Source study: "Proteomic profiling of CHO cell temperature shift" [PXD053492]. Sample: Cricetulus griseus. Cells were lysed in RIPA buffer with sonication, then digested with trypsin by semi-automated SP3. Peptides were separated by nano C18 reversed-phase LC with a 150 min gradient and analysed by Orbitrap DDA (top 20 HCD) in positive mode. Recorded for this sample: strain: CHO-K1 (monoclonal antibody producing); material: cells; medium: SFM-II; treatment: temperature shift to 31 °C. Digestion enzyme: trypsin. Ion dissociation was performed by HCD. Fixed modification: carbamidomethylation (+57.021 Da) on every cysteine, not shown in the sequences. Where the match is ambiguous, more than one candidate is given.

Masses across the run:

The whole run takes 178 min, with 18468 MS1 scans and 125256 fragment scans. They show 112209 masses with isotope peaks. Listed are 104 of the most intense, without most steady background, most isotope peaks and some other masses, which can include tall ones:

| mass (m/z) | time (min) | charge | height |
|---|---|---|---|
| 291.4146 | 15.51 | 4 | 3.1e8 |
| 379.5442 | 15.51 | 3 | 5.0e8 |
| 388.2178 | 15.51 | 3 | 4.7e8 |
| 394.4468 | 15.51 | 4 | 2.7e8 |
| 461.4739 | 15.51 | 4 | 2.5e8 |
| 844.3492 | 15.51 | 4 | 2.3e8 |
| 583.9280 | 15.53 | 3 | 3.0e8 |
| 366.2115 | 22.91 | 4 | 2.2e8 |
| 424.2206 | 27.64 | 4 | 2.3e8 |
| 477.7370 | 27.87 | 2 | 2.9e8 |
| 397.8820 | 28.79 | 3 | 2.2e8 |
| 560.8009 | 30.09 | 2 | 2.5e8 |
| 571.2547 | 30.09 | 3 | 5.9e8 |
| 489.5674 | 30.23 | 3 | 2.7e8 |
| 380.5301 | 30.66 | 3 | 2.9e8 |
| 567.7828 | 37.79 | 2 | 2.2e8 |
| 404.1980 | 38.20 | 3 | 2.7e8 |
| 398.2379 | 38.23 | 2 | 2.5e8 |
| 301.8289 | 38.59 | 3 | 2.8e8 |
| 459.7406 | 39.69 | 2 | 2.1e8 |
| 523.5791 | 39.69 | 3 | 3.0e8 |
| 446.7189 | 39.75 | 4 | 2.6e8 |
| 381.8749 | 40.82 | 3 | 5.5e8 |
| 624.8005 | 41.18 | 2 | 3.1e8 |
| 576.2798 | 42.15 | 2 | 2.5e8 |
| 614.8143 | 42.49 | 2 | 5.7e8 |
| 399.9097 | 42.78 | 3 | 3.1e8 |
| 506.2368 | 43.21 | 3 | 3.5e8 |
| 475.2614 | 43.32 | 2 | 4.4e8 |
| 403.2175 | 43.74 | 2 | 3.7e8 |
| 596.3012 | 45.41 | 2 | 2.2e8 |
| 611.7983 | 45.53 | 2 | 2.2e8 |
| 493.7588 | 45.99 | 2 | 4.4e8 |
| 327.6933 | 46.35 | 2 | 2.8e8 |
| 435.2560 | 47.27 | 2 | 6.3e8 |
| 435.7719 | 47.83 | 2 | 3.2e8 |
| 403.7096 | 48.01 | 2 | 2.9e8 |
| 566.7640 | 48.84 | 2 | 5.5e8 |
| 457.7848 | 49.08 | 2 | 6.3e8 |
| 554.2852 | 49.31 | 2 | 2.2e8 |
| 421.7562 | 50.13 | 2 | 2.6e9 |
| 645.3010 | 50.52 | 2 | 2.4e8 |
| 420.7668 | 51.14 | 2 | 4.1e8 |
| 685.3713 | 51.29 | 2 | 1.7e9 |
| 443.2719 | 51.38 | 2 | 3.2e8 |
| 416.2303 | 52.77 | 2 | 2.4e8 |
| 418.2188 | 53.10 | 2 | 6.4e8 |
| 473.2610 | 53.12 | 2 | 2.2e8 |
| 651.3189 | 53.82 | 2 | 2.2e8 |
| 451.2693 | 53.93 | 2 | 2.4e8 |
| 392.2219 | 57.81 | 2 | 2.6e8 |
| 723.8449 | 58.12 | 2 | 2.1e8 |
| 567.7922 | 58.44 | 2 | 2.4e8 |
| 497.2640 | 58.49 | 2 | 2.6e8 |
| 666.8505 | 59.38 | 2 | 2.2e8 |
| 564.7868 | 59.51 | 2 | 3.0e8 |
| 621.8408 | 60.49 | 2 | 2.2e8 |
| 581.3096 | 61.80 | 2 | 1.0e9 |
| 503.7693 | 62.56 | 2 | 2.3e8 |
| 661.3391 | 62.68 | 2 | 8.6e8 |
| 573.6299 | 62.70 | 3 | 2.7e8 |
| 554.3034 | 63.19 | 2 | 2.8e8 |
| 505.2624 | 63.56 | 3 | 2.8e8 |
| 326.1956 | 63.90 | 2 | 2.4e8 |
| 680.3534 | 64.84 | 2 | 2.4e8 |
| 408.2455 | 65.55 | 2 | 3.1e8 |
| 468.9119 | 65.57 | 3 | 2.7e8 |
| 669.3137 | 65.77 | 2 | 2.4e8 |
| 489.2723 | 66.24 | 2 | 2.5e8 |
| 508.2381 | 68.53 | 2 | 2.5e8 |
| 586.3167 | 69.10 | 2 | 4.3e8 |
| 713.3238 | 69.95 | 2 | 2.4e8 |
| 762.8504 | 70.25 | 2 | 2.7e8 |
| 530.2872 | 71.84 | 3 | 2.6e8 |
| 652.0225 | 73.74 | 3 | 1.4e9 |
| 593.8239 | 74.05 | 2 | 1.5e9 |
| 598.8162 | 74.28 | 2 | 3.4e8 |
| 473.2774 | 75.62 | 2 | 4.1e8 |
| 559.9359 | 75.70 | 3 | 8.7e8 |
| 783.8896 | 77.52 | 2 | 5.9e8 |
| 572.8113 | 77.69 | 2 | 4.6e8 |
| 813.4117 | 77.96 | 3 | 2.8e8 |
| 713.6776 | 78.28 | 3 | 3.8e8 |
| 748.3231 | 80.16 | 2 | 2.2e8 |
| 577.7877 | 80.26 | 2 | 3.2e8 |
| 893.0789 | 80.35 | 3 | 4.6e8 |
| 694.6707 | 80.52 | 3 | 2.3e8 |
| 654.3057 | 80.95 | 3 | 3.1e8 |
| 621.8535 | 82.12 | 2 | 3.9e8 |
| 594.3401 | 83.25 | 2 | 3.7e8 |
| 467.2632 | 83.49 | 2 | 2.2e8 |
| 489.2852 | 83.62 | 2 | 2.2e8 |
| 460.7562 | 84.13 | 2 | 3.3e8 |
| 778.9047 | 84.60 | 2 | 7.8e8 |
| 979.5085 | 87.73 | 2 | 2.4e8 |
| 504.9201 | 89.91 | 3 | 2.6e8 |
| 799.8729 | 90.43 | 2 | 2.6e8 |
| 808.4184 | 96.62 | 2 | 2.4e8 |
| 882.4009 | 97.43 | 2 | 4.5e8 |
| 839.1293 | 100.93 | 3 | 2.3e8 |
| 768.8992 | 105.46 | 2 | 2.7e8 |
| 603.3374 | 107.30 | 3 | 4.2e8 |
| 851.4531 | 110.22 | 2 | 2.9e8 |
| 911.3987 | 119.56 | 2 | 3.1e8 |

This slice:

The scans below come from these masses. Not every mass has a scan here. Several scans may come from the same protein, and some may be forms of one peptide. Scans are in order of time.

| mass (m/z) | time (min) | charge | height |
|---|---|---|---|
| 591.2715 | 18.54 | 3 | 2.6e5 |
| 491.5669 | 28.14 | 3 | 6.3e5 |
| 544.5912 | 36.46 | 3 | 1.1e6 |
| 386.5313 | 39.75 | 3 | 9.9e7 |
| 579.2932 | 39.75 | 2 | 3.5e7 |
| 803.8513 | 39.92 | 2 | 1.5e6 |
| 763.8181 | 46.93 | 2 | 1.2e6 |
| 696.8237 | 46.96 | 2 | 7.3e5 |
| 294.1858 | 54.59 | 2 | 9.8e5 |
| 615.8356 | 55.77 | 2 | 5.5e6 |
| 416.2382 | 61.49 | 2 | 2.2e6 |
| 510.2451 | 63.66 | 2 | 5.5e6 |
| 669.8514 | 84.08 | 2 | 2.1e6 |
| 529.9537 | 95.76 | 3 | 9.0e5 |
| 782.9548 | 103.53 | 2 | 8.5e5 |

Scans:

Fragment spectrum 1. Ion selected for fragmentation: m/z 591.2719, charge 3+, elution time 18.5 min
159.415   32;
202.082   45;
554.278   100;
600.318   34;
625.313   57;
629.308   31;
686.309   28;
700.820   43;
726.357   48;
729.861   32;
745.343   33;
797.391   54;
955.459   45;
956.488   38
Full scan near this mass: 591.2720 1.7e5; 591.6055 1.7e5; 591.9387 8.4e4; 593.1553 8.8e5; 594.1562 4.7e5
Peak annotations: 554.278 is y5, 625.313 is y6, 726.357 is y7, 797.391 is y8, 955.459 is y10, 202.082 is b3
Ranked matches: {"SGGGGGGSGAATSAATAGGQHR": "90%"}
Source protein: Interferon-related developmental regulator 1 (Ifrd1, A0A8C2MY80)

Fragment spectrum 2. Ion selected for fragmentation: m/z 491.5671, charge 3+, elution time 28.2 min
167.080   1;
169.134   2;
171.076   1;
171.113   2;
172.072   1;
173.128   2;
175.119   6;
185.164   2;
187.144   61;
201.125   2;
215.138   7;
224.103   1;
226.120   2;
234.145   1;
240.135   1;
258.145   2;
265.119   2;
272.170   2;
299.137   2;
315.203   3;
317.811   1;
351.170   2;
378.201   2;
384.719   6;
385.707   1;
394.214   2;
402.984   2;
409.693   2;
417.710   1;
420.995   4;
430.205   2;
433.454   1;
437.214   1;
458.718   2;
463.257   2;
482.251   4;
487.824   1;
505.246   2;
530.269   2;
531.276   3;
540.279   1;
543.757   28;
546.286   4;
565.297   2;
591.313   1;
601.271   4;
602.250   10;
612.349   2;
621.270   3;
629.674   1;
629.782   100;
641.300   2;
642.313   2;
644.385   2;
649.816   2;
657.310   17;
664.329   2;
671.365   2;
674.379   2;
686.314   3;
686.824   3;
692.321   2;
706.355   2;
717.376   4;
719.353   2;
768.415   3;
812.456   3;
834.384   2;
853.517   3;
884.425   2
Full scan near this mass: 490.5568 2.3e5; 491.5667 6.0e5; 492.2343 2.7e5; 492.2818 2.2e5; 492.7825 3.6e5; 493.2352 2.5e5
Peak annotations: 175.119 is y1, 272.170 is y2, 657.310 is y5, 543.757 is y9^2, 629.782 is y11^2, 215.138 is b2, 601.271 is b11^2, 621.270 is y11-NH3^2, 187.144 is a2, 171.113 is internal IG, 226.120 is internal QP, 430.205 is internal DGTR
Ranked matches: {"TIGDGTRDPCQPR": "99%"}
Source protein: Ribonucleases P/MRP protein subunit POP1 isoform X2 (Pop1, A0A9J7KD65)

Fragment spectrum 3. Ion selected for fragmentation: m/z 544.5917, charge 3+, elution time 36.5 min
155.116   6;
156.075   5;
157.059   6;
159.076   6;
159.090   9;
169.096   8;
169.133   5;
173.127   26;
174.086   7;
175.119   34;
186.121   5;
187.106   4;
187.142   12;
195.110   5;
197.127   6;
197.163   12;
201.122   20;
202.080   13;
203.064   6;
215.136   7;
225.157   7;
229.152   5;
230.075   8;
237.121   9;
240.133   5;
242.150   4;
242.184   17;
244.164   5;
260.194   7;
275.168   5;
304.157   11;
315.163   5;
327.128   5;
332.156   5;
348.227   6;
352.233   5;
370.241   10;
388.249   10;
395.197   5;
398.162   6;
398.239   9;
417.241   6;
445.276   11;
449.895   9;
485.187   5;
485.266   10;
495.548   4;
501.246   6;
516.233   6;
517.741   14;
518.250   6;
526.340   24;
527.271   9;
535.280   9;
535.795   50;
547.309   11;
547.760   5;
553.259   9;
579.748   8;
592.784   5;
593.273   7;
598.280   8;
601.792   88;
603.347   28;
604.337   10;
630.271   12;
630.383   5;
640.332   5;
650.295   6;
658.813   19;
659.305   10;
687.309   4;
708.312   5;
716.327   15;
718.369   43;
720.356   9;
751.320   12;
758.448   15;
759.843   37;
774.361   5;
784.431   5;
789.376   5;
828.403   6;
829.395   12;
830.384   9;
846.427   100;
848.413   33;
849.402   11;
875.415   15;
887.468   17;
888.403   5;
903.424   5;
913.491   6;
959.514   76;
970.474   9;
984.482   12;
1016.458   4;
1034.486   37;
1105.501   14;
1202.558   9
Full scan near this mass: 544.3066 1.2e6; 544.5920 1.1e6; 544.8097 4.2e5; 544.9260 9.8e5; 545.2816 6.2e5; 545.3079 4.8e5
Peak annotations: 547.309 is y5, 848.413 is y8, 1034.486 is y9, 517.741 is y9^2, 553.259 is y10^2, 1202.558 is y11, 601.792 is y11^2, 658.813 is y12^2, 716.327 is y13^2, 759.843 is y14^2, 201.122 is b2, 598.280 is b6, 592.784 is y11-H2O^2, 593.273 is y11-NH3^2, 650.295 is y12-NH3^2, 751.320 is y14-NH3^2, 173.127 is a2, 327.128 is internal DNP, 159.090 is imm W
Ranked matches: {"LSDNPAWEGDKGNTK": "99%"}
Source protein: Replication termination factor 2 (Rtf2, G3HBL4)
Likely co-fragmented peptide: KLQDSVLER (2+, m/z 544.31): 175.119 is y1, 242.184 is b2, 370.241 is b3, 417.241 is y3, 603.347 is y5, 718.369 is y6, 846.427 is y7, 913.491 is b8, 959.514 is y8

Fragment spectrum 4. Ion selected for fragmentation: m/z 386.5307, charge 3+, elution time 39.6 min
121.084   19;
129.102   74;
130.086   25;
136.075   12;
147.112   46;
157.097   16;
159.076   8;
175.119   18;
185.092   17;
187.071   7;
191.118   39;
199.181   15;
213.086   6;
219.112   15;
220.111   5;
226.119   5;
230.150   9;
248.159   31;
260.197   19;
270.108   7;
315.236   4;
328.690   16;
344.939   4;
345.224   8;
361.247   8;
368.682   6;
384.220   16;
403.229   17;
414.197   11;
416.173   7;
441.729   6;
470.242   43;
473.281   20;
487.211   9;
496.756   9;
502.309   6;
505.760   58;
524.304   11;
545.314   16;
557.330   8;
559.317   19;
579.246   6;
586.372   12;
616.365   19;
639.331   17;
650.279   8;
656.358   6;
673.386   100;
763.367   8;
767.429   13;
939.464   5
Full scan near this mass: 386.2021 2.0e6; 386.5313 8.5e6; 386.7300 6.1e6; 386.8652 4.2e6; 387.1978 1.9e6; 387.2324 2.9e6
Peak annotations: 147.112 is y1, 248.159 is y2, 361.247 is y3, 524.304 is y4, 639.331 is y5, 767.429 is y6, 384.220 is y6^2, 441.729 is y7^2, 939.464 is y8, 470.242 is y8^2, 505.760 is y9^2, 219.112 is b2, 129.102 is y1-H2O, 130.086 is y1-NH3, 230.150 is y2-H2O, 496.756 is y9-H2O^2, 191.118 is a2, 416.173 is internal GDKD, 136.075 is imm Y
Ranked matches: {"FAGDKDYLTK": "99%"}
Source protein: Protein S100-A10 (H671_1g3382, A0A061IKI0)

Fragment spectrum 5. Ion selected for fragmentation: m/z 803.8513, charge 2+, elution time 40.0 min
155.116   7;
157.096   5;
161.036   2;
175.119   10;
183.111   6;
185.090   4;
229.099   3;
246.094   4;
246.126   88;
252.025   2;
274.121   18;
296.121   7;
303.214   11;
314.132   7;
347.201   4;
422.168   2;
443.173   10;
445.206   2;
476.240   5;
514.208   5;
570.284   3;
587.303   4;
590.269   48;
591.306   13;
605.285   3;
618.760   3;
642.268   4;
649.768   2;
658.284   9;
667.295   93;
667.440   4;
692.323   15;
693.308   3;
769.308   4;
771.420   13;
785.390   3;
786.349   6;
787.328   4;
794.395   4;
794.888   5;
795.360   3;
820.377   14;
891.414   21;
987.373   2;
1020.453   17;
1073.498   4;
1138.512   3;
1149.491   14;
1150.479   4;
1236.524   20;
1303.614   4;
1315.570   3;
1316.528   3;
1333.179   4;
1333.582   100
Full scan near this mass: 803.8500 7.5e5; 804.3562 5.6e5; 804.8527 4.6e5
Peak annotations: 175.119 is y1, 347.201 is y3, 476.240 is y4, 605.285 is y5, 692.323 is y6, 820.377 is y7, 891.414 is y8, 1020.453 is y9, 1149.491 is y10, 1236.524 is y11, 618.760 is y11^2, 1333.582 is y12, 667.295 is y12^2, 274.121 is b2, 787.328 is b7, 1315.570 is y12-H2O, 658.284 is y12-H2O^2, 769.308 is b7-H2O, 246.126 is a2, 157.096 is internal PS-CO, 185.090 is internal PS, 296.121 is internal PSE-H2O, 314.132 is internal PSE, 443.173 is internal PSEE, 642.268 is internal PSEEAQ
Ranked matches: {"CLPSEEAQSEETAR": "99%"}
Source protein: WW domain-containing oxidoreductase (Wwox, A0A8C2MTK3)

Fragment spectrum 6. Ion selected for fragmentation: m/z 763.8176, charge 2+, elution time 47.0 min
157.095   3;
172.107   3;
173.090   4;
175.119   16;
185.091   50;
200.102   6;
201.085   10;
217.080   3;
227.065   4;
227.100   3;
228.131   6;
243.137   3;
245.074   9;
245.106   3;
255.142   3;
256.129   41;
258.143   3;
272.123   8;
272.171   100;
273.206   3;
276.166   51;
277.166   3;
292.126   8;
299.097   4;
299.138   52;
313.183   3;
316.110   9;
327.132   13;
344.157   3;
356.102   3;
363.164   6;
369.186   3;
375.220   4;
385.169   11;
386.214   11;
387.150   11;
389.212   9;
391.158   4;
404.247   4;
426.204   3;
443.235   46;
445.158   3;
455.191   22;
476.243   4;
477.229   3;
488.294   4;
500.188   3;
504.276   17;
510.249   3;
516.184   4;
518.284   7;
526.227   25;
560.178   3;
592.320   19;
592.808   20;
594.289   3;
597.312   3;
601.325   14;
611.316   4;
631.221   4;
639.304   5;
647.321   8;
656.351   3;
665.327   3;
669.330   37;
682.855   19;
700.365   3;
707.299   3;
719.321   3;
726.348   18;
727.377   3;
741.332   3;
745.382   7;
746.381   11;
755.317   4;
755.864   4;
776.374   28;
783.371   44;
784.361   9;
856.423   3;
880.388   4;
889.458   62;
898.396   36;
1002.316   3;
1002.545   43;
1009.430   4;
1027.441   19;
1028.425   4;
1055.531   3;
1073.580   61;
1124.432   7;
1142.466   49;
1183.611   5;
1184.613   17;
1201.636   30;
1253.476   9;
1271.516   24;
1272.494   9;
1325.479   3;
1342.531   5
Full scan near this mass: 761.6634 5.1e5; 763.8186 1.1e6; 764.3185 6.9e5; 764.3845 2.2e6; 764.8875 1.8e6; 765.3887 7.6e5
Peak annotations: 175.119 is y1, 386.214 is y3, 443.235 is y4, 669.330 is y6, 726.348 is y7, 783.371 is y8, 898.396 is y9, 1027.441 is y10, 1142.466 is y11, 1271.516 is y12, 1342.531 is y13, 707.299 is y14^2, 185.091 is b2, 256.129 is b3, 385.169 is b4, 369.186 is y3-NH3, 426.204 is y4-NH3, 880.388 is y9-H2O, 1009.430 is y10-H2O, 157.095 is a2, 228.131 is a3, 755.317 is parent-NH3^2, 272.123 is internal AAE, 387.150 is internal AAED, 445.158 is internal AEDE
Ranked matches: {"(+42.01)-AAAEDEDGGPEGPNR": "98%"}
Source protein: E3 ubiquitin-protein ligase RNF (Rnf5, G3HZC5)
Likely co-fragmented peptide: YYQAILEENKEK (2+, m/z 764.39): 327.132 is b2, 404.247 is y3, 455.191 is b3, 526.227 is b4, 776.374 is y6, 889.458 is y7, 1002.545 is y8, 1073.580 is y9, 1201.636 is y10

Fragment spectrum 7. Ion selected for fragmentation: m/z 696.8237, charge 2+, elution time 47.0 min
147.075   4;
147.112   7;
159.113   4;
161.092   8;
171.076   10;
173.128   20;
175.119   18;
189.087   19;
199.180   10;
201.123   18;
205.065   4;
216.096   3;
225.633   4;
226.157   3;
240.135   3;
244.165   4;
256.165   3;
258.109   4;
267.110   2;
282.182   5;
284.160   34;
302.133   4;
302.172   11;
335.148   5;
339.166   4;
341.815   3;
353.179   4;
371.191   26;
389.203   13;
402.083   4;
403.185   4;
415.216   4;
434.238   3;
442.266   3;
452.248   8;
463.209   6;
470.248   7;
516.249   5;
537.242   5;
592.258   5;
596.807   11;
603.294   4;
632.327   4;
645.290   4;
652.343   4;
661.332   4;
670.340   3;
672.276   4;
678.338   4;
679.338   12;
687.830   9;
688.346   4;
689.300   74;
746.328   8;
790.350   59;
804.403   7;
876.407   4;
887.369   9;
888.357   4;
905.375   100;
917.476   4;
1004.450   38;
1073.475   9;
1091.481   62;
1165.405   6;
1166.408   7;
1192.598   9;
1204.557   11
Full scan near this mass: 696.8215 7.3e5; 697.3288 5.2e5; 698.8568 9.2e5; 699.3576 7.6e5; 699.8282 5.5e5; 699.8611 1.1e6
Peak annotations: 175.119 is y1, 335.148 is y2, 463.209 is y3, 592.258 is y4, 689.300 is y5, 790.350 is y6, 905.375 is y7, 1004.450 is y8, 1091.481 is y9, 1204.557 is y10, 189.087 is b2, 302.172 is b3, 389.203 is b4, 603.294 is b6, 672.276 is y5-NH3, 887.369 is y7-H2O, 888.357 is y7-NH3, 1073.475 is y9-H2O, 537.242 is y9-H2O^2, 171.076 is b2-H2O, 284.160 is b3-H2O, 371.191 is b4-H2O, 161.092 is a2, 687.830 is parent-H2O^2, 173.128 is internal LS-CO, 201.123 is internal LS, 258.109 is internal EQ, 302.133 is internal SVD, 403.185 is internal SVDT, 415.216 is internal LSVD
Ranked matches: {"STLSVDTPEQCR": "99%"}
Source protein: Gem-associated protein 5 (Gemin5, A0A9J7GHQ5)

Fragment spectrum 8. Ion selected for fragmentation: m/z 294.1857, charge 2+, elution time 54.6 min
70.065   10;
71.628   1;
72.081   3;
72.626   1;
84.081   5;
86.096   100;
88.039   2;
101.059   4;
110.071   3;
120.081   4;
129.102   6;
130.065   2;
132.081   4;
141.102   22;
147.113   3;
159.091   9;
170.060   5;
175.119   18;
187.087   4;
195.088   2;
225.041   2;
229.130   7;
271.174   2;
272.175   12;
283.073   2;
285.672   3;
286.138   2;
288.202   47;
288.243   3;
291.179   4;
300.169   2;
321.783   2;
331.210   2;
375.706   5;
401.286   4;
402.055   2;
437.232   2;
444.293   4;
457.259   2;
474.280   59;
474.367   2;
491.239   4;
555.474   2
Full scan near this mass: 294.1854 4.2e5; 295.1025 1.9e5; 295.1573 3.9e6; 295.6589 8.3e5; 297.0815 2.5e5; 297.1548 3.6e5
Peak annotations: no ion series assigned
Ranked matches: no confident match

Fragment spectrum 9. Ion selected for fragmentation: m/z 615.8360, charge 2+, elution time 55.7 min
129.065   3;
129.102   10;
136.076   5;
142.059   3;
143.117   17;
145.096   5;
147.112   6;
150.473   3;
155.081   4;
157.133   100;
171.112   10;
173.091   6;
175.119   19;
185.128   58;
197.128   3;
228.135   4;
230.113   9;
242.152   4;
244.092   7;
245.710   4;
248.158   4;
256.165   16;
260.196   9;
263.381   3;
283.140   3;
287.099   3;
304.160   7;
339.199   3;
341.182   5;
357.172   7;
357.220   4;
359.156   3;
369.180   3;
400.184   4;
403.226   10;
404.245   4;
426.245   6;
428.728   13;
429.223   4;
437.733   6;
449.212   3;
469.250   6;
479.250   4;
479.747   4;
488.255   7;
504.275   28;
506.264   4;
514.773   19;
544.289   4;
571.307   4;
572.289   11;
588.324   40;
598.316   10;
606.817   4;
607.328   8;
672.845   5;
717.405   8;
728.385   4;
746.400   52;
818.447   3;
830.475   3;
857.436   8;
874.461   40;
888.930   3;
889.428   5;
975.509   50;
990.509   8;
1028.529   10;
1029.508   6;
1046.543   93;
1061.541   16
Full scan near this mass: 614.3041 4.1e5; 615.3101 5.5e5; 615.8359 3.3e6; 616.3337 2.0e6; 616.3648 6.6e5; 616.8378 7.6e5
Peak annotations: 175.119 is y1, 304.160 is y2, 403.226 is y3, 504.275 is y4, 746.400 is y6, 874.461 is y7, 437.733 is y7^2, 975.509 is y8, 488.255 is y8^2, 1046.543 is y9, 185.128 is b2, 256.165 is b3, 728.385 is y6-H2O, 857.436 is y7-NH3, 428.728 is y7-H2O^2, 429.223 is y7-NH3^2, 479.250 is y8-H2O^2, 479.747 is y8-NH3^2, 1028.529 is y9-H2O, 1029.508 is y9-NH3, 514.773 is y9-H2O^2, 571.307 is y10-H2O^2, 339.199 is b4-H2O, 157.133 is a2, 607.328 is parent-NH3^2, 145.096 is internal AT-CO, 155.081 is internal AT-H2O, 173.091 is internal AT, 230.113 is internal TQ, 359.156 is internal TQE
Ranked matches: {"AIATQELTVER": "99%"}
Source protein: Activator of 90 kDa heat shock protein ATPase-like 2 (H671_1g3231, G3I8E0)

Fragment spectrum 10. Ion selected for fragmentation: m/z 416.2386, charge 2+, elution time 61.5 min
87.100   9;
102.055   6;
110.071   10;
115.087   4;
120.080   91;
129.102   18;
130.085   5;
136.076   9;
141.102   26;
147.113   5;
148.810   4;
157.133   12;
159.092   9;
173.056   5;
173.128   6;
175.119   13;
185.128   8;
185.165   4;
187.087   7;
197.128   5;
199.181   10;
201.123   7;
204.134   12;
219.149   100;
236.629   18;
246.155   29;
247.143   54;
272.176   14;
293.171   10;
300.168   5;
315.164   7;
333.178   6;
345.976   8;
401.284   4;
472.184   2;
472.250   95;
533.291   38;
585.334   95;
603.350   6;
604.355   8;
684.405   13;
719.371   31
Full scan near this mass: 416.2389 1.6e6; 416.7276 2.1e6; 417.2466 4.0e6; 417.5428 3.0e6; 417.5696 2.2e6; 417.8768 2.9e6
Peak annotations: 175.119 is y1, 246.155 is y2, 472.250 is y4, 236.629 is y4^2, 585.334 is y5, 293.171 is y5^2, 684.405 is y6, 247.143 is b2, 219.149 is a2, 102.055 is imm E, 120.080 is imm F
Ranked matches: {"FVLPEAR": "99%"}
Source protein: Large subunit GTPase 1 homolog (Lsg1, G3GSI7)

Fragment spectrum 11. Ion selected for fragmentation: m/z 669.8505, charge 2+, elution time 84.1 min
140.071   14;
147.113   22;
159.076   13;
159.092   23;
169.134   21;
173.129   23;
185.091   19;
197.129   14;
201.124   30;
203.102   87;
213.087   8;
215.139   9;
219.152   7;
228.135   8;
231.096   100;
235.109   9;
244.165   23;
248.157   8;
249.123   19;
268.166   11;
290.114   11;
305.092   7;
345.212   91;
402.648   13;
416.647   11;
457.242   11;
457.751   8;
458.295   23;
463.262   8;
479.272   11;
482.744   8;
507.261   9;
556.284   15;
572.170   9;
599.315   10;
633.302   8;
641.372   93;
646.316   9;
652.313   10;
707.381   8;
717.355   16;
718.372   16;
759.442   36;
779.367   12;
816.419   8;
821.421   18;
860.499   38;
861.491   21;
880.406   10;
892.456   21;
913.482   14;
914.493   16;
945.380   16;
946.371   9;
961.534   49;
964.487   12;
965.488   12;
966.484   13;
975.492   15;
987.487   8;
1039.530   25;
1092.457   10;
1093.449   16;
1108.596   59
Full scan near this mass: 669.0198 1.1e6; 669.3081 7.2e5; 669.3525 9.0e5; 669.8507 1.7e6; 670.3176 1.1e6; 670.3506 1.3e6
Peak annotations: 147.113 is y1, 248.157 is y2, 345.212 is y3, 458.295 is y4, 759.442 is y7, 860.499 is y8, 961.534 is y9, 1108.596 is y10, 231.096 is b2, 213.087 is b2-H2O, 203.102 is a2, 290.114 is internal TGM
Ranked matches: {"TEFTTGMILPTK": "99%"}
Source protein: Activator of 90 kDa heat shock protein ATPase-like 2 (H671_1g3231, G3I8E0)
Likely co-fragmented peptide: CCNHPYLFPVAAMEAPK (3+, m/z 668.97): 244.165 is y2, 572.170 is b4, 646.316 is y6, 717.355 is y7, 816.419 is y8, 913.482 is y9

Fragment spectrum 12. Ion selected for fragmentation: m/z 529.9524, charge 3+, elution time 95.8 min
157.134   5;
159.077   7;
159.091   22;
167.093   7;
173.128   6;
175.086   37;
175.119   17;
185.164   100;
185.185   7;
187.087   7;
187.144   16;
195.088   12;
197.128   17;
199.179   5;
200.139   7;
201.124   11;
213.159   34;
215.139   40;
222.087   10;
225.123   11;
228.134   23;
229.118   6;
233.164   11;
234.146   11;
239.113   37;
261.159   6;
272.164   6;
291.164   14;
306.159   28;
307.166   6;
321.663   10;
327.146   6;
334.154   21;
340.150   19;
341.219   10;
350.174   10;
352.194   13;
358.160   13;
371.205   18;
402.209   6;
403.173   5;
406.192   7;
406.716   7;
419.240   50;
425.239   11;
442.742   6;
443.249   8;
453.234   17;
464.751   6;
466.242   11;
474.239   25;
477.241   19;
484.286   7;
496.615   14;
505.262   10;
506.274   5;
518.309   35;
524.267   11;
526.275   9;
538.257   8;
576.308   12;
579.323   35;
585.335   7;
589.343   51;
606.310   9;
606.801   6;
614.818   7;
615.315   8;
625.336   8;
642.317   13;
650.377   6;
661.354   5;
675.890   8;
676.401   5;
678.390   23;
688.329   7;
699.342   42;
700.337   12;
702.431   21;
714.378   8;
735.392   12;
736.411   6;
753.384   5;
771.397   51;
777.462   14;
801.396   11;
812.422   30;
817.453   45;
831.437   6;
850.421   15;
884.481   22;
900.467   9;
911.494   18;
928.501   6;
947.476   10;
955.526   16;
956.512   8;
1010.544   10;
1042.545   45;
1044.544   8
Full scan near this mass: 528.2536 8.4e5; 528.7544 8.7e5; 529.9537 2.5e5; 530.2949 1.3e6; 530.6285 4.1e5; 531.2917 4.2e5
Peak annotations: 234.146 is y2, 371.205 is y3, 484.286 is y4, 585.335 is y5, 714.378 is y6, 771.397 is y7, 884.481 is y8, 442.742 is y8^2, 955.526 is y9, 1042.545 is y10, 614.818 is y11^2, 213.159 is b2, 817.453 is b7, 753.384 is y7-H2O, 606.310 is y11-NH3^2, 185.164 is a2, 352.194 is internal TLH, 159.091 is imm W, 615.315 is y11^2 isotope
Ranked matches: {"VIFWSALGETLHSK": "99%"}
Source protein: Large subunit GTPase 1 homolog (Lsg1, G3GSI7)

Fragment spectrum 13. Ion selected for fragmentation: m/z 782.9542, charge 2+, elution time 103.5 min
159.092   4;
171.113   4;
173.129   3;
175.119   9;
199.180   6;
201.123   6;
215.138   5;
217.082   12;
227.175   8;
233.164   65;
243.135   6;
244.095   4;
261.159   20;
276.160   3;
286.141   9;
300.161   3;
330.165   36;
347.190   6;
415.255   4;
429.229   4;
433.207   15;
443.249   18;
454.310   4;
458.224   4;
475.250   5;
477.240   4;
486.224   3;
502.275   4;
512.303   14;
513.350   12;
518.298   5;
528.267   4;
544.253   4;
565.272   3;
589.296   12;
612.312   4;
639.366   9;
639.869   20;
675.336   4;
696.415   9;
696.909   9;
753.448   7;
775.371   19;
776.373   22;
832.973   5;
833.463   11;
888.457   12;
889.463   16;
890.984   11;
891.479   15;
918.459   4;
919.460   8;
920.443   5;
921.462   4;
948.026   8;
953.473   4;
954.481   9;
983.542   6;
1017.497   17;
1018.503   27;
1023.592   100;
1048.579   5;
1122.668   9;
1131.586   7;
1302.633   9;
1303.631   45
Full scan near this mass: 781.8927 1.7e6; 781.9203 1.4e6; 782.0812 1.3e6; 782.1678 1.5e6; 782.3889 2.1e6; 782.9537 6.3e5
Peak annotations: 175.119 is y1, 1023.592 is y10, 512.303 is y10^2, 1122.668 is y11, 217.082 is b2, 330.165 is b3, 443.249 is b4, 639.366 is b6, 415.255 is a4
Ranked matches: {"SELLVPGSQLVLGPR": "90%"}
Source protein: Ribonucleases P/MRP protein subunit POP1 isoform X2 (Pop1, A0A9J7KD65)
Likely co-fragmented peptide: FLGDIEIWNQAEK (2+, m/z 781.89): 261.159 is b2, 347.190 is y3, 433.207 is b4, 475.250 is y4, 589.296 is y5, 675.336 is b6, 775.371 is y6, 888.457 is y7, 1017.497 is y8, 1302.633 is y11

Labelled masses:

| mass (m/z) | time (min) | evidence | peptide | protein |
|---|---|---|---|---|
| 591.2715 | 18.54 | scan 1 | SGGGGGGSGAATSAATAGGQHR | Ifrd1 |
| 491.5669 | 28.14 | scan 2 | TIGDGTRDPCQPR | Pop1 |
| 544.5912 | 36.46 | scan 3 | LSDNPAWEGDKGNTK | Rtf2 |
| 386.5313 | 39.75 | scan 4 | FAGDKDYLTK | Protein S100-A10 (A0A061IKI0) |
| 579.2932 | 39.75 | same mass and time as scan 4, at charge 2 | FAGDKDYLTK | Protein S100-A10 (A0A061IKI0) |
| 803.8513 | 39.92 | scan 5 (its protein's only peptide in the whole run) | CLPSEEAQSEETAR | Wwox (rests on one peptide) |
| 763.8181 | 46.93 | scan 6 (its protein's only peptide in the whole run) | (+42.01)-AAAEDEDGGPEGPNR | Rnf5 (rests on one peptide) |
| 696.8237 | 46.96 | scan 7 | STLSVDTPEQCR | Gemin5 |
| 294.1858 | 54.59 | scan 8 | not assigned | - |
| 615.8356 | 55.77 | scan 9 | AIATQELTVER | Activator of 90 kDa heat shock protein ATPase-like 2 (G3I8E0) |
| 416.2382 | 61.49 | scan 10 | FVLPEAR | Lsg1 |
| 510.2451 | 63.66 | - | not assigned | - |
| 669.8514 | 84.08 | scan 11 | TEFTTGMILPTK | Activator of 90 kDa heat shock protein ATPase-like 2 (G3I8E0) |
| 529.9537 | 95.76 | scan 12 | VIFWSALGETLHSK | Lsg1 |
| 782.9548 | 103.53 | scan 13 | SELLVPGSQLVLGPR | Pop1 |

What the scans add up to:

- Scans 2 and 13: 2 peptides of Ribonucleases P/MRP protein subunit POP1 isoform X2 (Pop1, A0A9J7KD65). These scans cover residues 439-451 and 617-631 of its 1048 residues.
- Scans 9 and 11: 2 peptides of Activator of 90 kDa heat shock protein ATPase-like 2 (H671_1g3231, G3I8E0). These scans cover residues 151-173 of its 325 residues.
- Scans 10 and 12: 2 peptides of Large subunit GTPase 1 homolog (Lsg1, G3GSI7). These scans cover residues 82-88 and 236-249 of its 648 residues.